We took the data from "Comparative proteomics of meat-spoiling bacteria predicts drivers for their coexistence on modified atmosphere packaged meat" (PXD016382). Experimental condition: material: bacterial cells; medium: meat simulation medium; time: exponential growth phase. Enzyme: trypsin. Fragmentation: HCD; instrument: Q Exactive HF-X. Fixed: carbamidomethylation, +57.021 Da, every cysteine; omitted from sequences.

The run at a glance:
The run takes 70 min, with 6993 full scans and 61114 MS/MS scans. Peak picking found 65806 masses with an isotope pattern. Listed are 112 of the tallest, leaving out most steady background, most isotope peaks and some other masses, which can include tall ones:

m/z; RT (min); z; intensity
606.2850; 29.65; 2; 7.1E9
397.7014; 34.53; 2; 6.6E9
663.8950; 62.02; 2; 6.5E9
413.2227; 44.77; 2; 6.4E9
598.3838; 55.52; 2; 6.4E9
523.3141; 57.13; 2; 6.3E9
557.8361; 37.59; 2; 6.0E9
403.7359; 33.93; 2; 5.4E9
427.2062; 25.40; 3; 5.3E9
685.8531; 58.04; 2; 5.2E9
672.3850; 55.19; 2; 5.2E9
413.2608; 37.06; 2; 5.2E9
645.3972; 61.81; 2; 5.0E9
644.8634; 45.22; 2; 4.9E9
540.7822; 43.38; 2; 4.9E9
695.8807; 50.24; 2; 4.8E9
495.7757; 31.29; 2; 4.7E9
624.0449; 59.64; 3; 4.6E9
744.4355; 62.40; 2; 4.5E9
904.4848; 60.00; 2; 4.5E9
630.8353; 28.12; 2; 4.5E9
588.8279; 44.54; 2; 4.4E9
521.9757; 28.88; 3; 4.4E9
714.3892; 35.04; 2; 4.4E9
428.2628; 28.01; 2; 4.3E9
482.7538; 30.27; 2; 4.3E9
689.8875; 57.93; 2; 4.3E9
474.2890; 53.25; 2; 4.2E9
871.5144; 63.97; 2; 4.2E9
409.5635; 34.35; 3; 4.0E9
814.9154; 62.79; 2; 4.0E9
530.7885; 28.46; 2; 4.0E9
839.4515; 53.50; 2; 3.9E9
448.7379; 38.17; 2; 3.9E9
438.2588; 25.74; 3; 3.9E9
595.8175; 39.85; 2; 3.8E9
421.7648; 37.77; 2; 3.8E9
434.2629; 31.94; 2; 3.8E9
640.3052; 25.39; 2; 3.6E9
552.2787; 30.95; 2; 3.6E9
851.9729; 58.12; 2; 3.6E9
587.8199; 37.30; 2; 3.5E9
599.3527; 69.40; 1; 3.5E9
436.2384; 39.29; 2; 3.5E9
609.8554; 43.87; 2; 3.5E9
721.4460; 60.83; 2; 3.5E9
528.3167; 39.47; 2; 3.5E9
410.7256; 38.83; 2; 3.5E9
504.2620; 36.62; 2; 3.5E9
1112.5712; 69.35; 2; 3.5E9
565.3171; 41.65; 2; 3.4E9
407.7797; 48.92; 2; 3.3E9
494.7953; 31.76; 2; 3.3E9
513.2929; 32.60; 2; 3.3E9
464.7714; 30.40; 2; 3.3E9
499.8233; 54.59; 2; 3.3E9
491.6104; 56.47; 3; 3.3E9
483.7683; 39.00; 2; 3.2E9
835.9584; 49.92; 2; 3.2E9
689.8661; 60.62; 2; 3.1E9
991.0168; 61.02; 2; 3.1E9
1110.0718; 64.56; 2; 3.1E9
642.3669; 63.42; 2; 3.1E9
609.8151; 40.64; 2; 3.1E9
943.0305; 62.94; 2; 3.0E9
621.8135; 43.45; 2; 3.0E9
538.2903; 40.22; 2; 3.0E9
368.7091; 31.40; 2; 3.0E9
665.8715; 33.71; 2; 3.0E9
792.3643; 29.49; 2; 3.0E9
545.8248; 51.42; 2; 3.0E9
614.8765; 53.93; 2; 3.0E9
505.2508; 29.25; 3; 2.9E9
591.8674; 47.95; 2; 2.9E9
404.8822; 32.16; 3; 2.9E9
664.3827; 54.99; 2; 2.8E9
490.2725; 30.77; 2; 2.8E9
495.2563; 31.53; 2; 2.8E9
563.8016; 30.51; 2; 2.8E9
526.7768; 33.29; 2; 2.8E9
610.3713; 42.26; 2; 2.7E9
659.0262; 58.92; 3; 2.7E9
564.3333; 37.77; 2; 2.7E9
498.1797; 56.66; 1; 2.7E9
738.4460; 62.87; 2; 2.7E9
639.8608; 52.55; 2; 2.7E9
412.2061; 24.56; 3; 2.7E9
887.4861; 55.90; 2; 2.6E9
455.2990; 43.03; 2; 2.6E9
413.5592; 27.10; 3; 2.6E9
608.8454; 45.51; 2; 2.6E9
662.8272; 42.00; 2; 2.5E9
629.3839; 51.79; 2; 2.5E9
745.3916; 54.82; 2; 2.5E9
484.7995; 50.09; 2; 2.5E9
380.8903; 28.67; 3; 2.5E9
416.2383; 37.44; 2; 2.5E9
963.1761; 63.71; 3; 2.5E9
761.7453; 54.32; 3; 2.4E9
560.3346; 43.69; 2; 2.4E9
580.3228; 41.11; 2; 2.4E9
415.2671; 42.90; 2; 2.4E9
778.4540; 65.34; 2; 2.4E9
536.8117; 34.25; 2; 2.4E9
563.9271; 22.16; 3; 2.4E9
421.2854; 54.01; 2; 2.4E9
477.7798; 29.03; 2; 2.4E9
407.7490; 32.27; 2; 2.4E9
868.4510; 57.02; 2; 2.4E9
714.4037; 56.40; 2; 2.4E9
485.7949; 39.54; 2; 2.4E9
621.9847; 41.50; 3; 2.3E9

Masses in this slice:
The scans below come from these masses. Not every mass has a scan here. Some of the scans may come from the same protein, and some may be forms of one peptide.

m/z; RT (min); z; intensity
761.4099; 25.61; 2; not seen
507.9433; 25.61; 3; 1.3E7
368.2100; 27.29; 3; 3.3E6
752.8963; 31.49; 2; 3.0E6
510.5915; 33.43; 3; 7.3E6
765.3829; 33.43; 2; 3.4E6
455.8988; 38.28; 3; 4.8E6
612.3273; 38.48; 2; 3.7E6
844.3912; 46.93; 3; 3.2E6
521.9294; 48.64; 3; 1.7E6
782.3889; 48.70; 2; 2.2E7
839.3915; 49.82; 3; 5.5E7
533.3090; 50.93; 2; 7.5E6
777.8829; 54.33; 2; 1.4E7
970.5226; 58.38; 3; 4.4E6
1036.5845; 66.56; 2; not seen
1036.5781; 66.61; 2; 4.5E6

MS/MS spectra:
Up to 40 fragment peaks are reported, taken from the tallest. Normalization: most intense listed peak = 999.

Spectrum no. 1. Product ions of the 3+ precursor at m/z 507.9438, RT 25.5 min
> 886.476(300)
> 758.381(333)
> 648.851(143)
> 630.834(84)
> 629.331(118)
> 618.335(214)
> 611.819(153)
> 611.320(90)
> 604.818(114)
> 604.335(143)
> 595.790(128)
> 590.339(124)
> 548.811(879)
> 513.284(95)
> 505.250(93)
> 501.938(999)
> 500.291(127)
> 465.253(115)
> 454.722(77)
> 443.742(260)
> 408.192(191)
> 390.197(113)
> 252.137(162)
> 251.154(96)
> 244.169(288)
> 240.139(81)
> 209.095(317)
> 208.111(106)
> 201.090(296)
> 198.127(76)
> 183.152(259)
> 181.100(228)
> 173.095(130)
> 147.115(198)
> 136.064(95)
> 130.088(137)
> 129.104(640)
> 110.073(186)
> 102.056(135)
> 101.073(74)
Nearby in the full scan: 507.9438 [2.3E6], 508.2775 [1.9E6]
Potential peptides:
1. QPAEPIKEEQQPK | almost certain, 99%
Protein: ATP-dependent RecD2 DNA helicase (recD2, A0AAW8RB25)
Annotation: a1 = 101.073, immonium E = 102.056, y1-H2O = 129.104, y1-NH3 = 130.088, y1 = 147.115, AE-CO internal = 173.095, a2 = 198.127, AE internal = 201.090, b2-H2O = 208.111, b2-NH3 = 209.095, y2 = 244.169, b4-H2O = 408.192, y7(2+) = 443.742, y12(3+) = 465.253, y4 = 500.291, prec-H2O(3+) = 501.938, b5-H2O = 505.250, y9(2+) = 548.811, y10-H2O(2+) = 604.335, y10-NH3(2+) = 604.818, y5-H2O = 611.320, b6-H2O = 618.335, y5 = 629.331, y11(2+) = 648.851, y6 = 758.381, y7 = 886.476

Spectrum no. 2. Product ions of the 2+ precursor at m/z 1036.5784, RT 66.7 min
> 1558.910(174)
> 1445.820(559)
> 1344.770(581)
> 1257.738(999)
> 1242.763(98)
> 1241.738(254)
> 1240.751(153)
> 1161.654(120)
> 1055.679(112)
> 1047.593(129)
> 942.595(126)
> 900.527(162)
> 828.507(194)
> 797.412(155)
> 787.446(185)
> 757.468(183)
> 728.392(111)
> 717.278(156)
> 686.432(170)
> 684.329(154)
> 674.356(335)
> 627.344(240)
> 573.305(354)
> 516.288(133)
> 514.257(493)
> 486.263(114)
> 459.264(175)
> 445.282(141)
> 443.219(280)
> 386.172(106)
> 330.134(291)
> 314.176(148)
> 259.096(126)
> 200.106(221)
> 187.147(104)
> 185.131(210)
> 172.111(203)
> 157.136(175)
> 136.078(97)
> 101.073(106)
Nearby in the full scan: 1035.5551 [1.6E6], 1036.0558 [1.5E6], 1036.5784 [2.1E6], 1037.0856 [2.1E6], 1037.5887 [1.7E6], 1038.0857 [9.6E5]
Potential peptides:
1. AIEEALTSPLFLLTGGPGTGK | almost certain, 99%
Protein: ATP-dependent RecD2 DNA helicase (recD2, A0AAW8RB25)
Annotation: a2 = 157.136, b2 = 185.131, EE internal = 259.096, b3 = 314.176, EEA internal = 330.134, b4 = 443.219, y5 = 459.264, a5 = 486.263, b5 = 514.257, y6 = 516.288, y7 = 573.305, b6 = 627.344, y8 = 674.356, b7 = 728.392, y9 = 787.446, b8-H2O = 797.412, y10 = 900.527, y11 = 1047.593, y13 = 1257.738, y14 = 1344.770, y15 = 1445.820, y16 = 1558.910

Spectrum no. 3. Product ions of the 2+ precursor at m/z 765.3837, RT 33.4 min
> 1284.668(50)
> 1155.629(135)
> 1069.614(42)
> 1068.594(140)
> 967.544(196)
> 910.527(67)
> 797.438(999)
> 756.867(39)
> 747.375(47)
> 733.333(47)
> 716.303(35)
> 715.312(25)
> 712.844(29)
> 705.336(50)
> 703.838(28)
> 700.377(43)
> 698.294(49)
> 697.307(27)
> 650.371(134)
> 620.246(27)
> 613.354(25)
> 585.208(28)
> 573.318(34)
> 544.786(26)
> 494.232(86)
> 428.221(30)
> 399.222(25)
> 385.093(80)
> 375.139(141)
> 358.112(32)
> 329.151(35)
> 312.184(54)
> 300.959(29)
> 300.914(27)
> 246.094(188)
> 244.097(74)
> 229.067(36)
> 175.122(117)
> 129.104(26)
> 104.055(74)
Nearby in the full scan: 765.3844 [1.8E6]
Potential peptides:
1. MNESTGLPSSTIHR | almost certain, 99%
Protein: ATP-dependent RecD2 DNA helicase (recD2, A0AAW8RB25)
Annotation: immonium M = 104.055, y1 = 175.122, b2-NH3 = 229.067, NE internal = 244.097, b2 = 246.094, y2 = 312.184, b3-NH3 = 358.112, b3 = 375.139, y7(2+) = 399.222, y5 = 613.354, b6 = 620.246, y6 = 700.377, a7 = 705.336, b7-H2O = 715.312, b7-NH3 = 716.303, b7 = 733.333, prec-NH3(2+) = 756.867, y7 = 797.438, y8 = 910.527, y9 = 967.544, y10 = 1068.594, y11 = 1155.629, y12 = 1284.668

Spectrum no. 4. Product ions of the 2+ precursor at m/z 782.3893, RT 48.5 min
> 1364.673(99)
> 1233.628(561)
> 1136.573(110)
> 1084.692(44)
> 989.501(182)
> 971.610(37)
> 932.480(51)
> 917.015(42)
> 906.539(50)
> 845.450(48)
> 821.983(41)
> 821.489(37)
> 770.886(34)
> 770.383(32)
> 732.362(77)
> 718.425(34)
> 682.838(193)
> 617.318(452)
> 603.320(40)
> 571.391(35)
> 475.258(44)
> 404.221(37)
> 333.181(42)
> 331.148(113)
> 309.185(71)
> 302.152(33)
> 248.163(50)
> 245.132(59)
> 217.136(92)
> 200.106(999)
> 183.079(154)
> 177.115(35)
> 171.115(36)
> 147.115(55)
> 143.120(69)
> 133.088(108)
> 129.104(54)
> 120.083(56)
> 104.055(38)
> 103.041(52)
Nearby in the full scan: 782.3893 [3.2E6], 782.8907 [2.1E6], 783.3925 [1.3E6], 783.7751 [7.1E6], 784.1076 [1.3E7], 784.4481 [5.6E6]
Potential peptides:
1. AQMPFGSIEQAAGEK | almost certain, 99%
Protein: Nitroreductase (CKN69_10415, A0A2R8A0D6)
Annotation: immonium M = 104.055, immonium F = 120.083, y1-H2O = 129.104, y1 = 147.115, b2-NH3 = 183.079, b2 = 200.106, PF-CO internal = 217.136, PF internal = 245.132, PFG internal = 302.152, b3 = 331.148, y3 = 333.181, y4 = 404.221, y5 = 475.258, y6 = 603.320, y12(2+) = 617.318, y13(2+) = 682.838, y7 = 732.362, y8 = 845.450, y9 = 932.480, y10 = 989.501, y11 = 1136.573, y12 = 1233.628, y13 = 1364.673

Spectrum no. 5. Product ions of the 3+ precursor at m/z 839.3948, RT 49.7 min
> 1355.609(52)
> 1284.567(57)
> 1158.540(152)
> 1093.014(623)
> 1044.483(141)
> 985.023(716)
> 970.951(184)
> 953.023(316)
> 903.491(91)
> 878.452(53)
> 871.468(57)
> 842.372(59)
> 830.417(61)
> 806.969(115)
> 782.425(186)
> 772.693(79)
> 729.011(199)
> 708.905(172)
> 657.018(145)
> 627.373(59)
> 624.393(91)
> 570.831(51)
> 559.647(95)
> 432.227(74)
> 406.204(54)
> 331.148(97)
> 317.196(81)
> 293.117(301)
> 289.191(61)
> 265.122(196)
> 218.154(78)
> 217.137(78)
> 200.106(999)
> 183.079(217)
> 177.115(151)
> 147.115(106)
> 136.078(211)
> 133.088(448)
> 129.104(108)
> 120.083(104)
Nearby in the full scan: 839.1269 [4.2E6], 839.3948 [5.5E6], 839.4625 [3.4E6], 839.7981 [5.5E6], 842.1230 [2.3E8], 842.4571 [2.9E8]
Potential peptides:
1. AQMPFGSIEQAAGEKEYMDDAAR isolated at M+1 | highly likely, 90%
Protein: Nitroreductase (CKN69_10415, A0A2R8A0D6)
Annotation: immonium F = 120.083, immonium Y = 136.078, b2-NH3 = 183.079, b2 = 200.106, EY-CO internal = 265.122, EY internal = 293.117, y3 = 317.196, b3 = 331.148, y4 = 432.227, y20(3+) = 729.011, y21(3+) = 772.693, y15(2+) = 842.372, y18(2+) = 970.951, y19(2+) = 1044.483, y20(2+) = 1093.014, y21(2+) = 1158.540, y11 = 1284.567, y12 = 1355.609

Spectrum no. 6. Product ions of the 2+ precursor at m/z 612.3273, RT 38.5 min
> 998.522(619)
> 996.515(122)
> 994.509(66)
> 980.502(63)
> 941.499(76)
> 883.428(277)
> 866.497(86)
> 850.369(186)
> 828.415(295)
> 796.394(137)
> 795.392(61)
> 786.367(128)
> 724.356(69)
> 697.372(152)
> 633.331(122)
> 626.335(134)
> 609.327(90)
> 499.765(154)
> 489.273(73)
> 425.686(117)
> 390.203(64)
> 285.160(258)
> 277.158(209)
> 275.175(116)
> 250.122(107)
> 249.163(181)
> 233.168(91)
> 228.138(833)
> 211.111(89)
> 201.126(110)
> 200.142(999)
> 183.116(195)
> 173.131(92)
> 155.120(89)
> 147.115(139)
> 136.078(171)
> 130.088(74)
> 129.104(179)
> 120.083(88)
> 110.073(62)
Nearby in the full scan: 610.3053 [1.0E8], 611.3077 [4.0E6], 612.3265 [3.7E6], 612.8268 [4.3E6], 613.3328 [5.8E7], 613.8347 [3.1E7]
Potential peptides:
1. LNISYGDSQVK | almost certain, 98%
Protein: ATP-dependent RecD2 DNA helicase (recD2, A0AAW8RB25)
Annotation: y1-H2O = 129.104, y1-NH3 = 130.088, immonium Y = 136.078, y1 = 147.115, IS-CO internal = 173.131, IS-H2O internal = 183.116, a2 = 200.142, IS internal = 201.126, b2-NH3 = 211.111, b2 = 228.138, y6 = 633.331, y7 = 796.394, y8 = 883.428, y9 = 996.515

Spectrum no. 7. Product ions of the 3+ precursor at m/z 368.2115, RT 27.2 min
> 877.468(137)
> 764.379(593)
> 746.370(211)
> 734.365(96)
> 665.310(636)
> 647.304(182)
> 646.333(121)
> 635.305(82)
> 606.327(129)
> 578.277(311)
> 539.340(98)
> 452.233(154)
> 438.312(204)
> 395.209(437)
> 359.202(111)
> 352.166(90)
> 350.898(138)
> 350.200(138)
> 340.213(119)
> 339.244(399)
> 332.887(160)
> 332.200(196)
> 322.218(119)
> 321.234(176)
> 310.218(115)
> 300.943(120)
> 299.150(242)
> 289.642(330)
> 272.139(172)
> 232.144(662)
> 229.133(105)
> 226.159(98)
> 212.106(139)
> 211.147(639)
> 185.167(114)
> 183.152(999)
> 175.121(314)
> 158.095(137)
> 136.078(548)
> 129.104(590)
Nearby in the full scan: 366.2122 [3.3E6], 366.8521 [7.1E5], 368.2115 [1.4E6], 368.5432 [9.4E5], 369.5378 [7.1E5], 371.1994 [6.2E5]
Potential peptides:
1. KIVFYGYGR | almost certain, 98%
Protein: DUF2786 domain-containing protein (RAK27_13435, A0AAW9K635)
Annotation: immonium Y = 136.078, y1-NH3 = 158.095, y1 = 175.121, y2 = 232.144, y3 = 395.209, y4 = 452.233

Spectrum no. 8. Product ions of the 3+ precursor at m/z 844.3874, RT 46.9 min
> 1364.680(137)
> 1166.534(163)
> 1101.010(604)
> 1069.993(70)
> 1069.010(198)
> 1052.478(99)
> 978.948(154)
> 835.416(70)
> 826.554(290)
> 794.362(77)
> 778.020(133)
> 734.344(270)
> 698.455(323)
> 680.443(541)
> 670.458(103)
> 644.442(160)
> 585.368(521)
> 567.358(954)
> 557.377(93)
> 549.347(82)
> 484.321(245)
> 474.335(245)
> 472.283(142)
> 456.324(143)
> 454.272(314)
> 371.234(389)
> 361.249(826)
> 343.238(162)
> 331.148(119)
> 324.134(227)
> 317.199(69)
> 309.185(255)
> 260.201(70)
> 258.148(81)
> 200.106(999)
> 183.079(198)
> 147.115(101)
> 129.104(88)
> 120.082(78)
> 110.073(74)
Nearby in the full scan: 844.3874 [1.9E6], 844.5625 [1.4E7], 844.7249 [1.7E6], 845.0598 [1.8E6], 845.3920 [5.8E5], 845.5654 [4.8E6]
Relative to scan 4, this peptide measures about 967.38 Da heavier. The peaks in common include that scan's b2 and b3. Moved by the same mass, divided by the ion's charge: that scan's y12(2+) to 1101.010 (y20(2+) here), y13(2+) to 1166.534 (y21(2+) here).
Potential peptides:
1. AQMPFGSIEQAAGEKEYM[Oxidation]DDAAR | about even, 60%
Protein: Nitroreductase (CKN69_10415, A0A2R8A0D6), if the peptide is right
Annotation: immonium F = 120.082, b2-NH3 = 183.079, b2 = 200.106, GSI internal = 258.148, y3 = 317.199, b3 = 331.148, y20(3+) = 734.344, y21(3+) = 778.020, y18(2+) = 978.948, y19(2+) = 1052.478, y20-CH4SO(2+) = 1069.010, y20(2+) = 1101.010, y21(2+) = 1166.534

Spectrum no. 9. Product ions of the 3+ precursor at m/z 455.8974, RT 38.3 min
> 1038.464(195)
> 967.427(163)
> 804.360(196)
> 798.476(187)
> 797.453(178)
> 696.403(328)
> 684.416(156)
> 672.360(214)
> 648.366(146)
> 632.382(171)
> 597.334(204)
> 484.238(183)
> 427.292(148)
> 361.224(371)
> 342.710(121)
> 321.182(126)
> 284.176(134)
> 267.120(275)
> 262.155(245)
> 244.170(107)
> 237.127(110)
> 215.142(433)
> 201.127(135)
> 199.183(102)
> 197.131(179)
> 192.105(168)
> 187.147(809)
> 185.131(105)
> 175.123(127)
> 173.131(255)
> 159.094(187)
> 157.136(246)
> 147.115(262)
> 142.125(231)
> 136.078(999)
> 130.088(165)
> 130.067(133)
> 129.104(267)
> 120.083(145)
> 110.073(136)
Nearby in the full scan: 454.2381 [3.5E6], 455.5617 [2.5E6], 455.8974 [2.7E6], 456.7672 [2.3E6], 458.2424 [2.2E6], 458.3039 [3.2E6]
Potential peptides:
1. ITLAYCCSIHK | highly likely, 90%
Protein: ATP-dependent RecD2 DNA helicase (recD2, A0AAW8RB25)
Annotation: immonium H = 110.073, y1-H2O = 129.104, y1-NH3 = 130.088, immonium Y = 136.078, y1 = 147.115, LA-CO internal = 157.136, SI-CO internal = 173.131, LA internal = 185.131, a2 = 187.147, b2-H2O = 197.131, SI internal = 201.127, b2 = 215.142, y2 = 284.176, y6 = 804.360, y7 = 967.427, y8 = 1038.464

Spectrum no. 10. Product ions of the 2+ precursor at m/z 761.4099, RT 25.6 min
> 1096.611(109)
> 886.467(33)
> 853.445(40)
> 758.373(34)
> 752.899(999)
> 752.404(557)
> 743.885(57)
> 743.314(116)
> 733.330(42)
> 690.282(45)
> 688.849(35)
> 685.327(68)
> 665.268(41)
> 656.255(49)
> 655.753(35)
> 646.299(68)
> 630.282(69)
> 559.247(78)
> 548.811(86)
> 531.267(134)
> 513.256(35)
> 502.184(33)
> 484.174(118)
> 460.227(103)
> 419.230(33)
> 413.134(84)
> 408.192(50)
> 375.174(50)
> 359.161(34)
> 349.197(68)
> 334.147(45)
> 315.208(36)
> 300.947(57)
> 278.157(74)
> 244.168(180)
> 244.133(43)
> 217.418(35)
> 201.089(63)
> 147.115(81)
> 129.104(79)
Same neutral mass as scan 1, at another charge and at about the same time. Recurring here: that scan's y1, y2, y6, y7 and y9(2+).
Potential peptides:
1. QPAEPIKEEQQPK | highly likely, 90%
Protein: ATP-dependent RecD2 DNA helicase (recD2, A0AAW8RB25)
Annotation: y1-H2O = 129.104, y1 = 147.115, AE internal = 201.089, y2 = 244.168, b4-H2O = 408.192, y9(2+) = 548.811, y12-NH3(2+) = 688.849, prec-H2O(2+) = 752.404, prec-NH3(2+) = 752.899, y6 = 758.373, y7 = 886.467, y9 = 1096.611

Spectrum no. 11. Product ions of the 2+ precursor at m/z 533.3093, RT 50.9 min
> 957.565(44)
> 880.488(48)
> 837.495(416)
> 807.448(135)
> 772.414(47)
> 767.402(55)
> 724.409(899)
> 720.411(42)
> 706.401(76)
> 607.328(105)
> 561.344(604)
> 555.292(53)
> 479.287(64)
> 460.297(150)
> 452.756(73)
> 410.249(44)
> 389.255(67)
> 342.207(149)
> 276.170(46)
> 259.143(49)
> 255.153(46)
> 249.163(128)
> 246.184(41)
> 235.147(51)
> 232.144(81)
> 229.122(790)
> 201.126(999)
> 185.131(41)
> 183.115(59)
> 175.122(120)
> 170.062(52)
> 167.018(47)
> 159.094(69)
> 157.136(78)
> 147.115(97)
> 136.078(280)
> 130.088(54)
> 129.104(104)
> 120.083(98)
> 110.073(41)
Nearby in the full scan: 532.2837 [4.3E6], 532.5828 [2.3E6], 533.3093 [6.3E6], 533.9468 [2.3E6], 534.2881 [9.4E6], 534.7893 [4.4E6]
Potential peptides:
1. DLLYTAITR | almost certain, 99%
Protein: ATP-dependent RecD2 DNA helicase (recD2, A0AAW8RB25)
Annotation: immonium Y = 136.078, AI-CO internal = 157.136, y1 = 175.122, AI internal = 185.131, a2 = 201.126, b2 = 229.122, y2-NH3 = 259.143, y2 = 276.170, b3 = 342.207, y3 = 389.255, y7-H2O(2+) = 410.249, y4 = 460.297, y5 = 561.344, y6-H2O = 706.401, y6 = 724.409, y7 = 837.495

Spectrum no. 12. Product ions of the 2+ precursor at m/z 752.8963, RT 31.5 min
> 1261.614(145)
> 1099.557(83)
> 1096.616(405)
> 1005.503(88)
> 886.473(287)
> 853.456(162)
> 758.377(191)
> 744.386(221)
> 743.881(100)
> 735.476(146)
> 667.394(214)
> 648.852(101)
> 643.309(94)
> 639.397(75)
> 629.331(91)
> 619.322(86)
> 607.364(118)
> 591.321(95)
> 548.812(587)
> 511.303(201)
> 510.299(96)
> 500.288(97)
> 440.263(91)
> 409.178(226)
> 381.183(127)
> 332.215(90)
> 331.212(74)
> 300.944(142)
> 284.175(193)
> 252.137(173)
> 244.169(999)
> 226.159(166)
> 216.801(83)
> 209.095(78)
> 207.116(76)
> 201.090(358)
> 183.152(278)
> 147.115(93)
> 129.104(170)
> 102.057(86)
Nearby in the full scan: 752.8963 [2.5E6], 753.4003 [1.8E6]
Relative to scan 10, the neutral mass is about 17.03 Da lighter. Shared peaks include that scan's y1, y2, y6, y7, y9 and y9(2+).
Potential peptides:
1. [Gln->pyro-Glu]-QPAEPIKEEQQPK | almost certain, 99%
Protein: ATP-dependent RecD2 DNA helicase (recD2, A0AAW8RB25)
Annotation: immonium E = 102.057, y1-H2O = 129.104, y1 = 147.115, AE internal = 201.090, b2 = 209.095, y2-H2O = 226.159, y2 = 244.169, a3 = 252.137, a4 = 381.183, b4 = 409.178, y4 = 500.288, y9(2+) = 548.812, a6 = 591.321, b6 = 619.322, y5 = 629.331, y11(2+) = 648.852, prec-H2O(2+) = 743.881, prec-NH3(2+) = 744.386, y6 = 758.377, y7 = 886.473, b9 = 1005.503, y9 = 1096.616, b11 = 1261.614

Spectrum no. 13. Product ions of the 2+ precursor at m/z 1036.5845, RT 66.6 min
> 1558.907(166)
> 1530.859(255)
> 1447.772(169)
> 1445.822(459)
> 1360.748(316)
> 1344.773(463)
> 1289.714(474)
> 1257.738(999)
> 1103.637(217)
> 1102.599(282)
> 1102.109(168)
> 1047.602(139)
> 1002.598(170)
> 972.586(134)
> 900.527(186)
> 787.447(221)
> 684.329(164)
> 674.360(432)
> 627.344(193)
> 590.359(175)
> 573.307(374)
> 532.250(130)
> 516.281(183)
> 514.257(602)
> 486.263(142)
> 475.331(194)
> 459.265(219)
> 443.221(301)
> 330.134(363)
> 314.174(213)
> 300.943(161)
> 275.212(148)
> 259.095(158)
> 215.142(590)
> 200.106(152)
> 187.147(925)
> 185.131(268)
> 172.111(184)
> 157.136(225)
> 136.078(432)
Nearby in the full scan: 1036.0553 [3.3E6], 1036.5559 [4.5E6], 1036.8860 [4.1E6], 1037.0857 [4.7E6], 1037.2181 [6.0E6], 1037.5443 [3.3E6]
The same precursor as scan 2 and at about the same time. Recurring here: scan 2's y8, y9, y10, y11, y13, y14, y15 and y16.
Potential peptides:
1. AIEEALTSPLFLLTGGPGTGK | almost certain, 99%
Protein: ATP-dependent RecD2 DNA helicase (recD2, A0AAW8RB25)
Annotation: a2 = 157.136, b2 = 185.131, LT-CO internal = 187.147, LT internal = 215.142, EE internal = 259.095, b3 = 314.174, EEA internal = 330.134, b4 = 443.221, y5 = 459.265, a5 = 486.263, b5 = 514.257, y6 = 516.281, y7 = 573.307, b6 = 627.344, y8 = 674.360, y9 = 787.447, y10 = 900.527, y11 = 1047.602, y13 = 1257.738, y14 = 1344.773, y15 = 1445.822, y16 = 1558.907

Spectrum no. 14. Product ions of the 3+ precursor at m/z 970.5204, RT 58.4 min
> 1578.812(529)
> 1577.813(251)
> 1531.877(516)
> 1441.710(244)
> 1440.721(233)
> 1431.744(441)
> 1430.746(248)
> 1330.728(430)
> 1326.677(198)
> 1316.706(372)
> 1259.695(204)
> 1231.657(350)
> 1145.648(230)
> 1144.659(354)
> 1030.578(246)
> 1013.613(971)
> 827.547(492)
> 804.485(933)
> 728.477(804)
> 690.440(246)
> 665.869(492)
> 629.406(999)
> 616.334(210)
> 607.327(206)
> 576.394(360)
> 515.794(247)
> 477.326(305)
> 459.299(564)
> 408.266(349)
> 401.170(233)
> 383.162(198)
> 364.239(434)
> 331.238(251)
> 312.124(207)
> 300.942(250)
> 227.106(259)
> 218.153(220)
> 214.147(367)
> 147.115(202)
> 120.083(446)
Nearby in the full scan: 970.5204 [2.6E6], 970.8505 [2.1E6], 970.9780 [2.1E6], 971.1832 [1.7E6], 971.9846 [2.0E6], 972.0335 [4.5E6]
Potential peptides:
1. ILHLVNNPESNVFNGDMGEVVGIQLAK isolated at M+2 | about even, 60%
2. ILHLVNNPESNVFN[Deamidated]GDMGEVVGIQLAK isolated at M+1 | about even, 40%
The extra dalton could be deamidation or an isotope peak.
Protein: ATP-dependent RecD2 DNA helicase (recD2, A0AAW8RB25)
Annotation for the first candidate: immonium F = 120.083, y1 = 147.115, y2 = 218.153, PE internal = 227.106, y3 = 331.238, b3 = 364.239, y4 = 459.299, b4 = 477.326, b9(2+) = 515.794, b5 = 576.394, b11-H2O(2+) = 607.327, b11(2+) = 616.334, y6 = 629.406, b12(2+) = 665.869, b6 = 690.440, y7 = 728.477, b7 = 804.485, y8 = 827.547, y10 = 1013.613, b9 = 1030.578, y11 = 1144.659, b11 = 1231.657, y13 = 1316.706, b12 = 1330.728, y14 = 1430.746, y14 13C = 1431.744, y15 = 1577.813, y15 13C = 1578.812

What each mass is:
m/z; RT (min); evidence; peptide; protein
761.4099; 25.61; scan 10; QPAEPIKEEQQPK; recD2
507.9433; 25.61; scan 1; QPAEPIKEEQQPK; recD2
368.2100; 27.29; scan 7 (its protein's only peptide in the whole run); KIVFYGYGR; DUF2786 domain-containing protein (A0AAW9K635) (rests on one peptide)
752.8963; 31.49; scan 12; [Gln->pyro-Glu]-QPAEPIKEEQQPK; recD2
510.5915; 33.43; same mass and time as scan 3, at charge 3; MNESTGLPSSTIHR; recD2
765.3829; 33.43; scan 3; MNESTGLPSSTIHR; recD2
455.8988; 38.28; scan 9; ITLAYCCSIHK; recD2
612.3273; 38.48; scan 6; LNISYGDSQVK; recD2
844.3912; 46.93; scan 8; AQMPFGSIEQAAGEKEYM[Oxidation]DDAAR (uncertain); Nitroreductase (A0A2R8A0D6), if the peptide is right
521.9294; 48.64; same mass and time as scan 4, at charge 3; AQMPFGSIEQAAGEK; Nitroreductase (A0A2R8A0D6)
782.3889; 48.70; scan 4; AQMPFGSIEQAAGEK; Nitroreductase (A0A2R8A0D6)
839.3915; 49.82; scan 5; AQMPFGSIEQAAGEKEYMDDAAR isolated at M+1; Nitroreductase (A0A2R8A0D6)
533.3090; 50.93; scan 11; DLLYTAITR; recD2
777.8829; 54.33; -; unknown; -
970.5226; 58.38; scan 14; ILHLVNNPESNVFNGDMGEVVGIQLAK isolated at M+2 (uncertain); recD2
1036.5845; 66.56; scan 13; AIEEALTSPLFLLTGGPGTGK; recD2
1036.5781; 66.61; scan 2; AIEEALTSPLFLLTGGPGTGK; recD2

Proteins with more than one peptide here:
- Scans 1, 2, 3, 6, 9, 10, 11, 12, 13 and 14: 7 peptides of ATP-dependent RecD2 DNA helicase (recD2, A0AAW8RB25). These scans cover residues 340-371, 415-428, 624-650, 678-688, 712-720 and 780-792 of its 842 residues.
- Scans 4 and 5: 2 peptides of Nitroreductase (CKN69_10415, A0A2R8A0D6). These scans cover residues 172-194 of its 199 residues. Scan 8 may belong here too.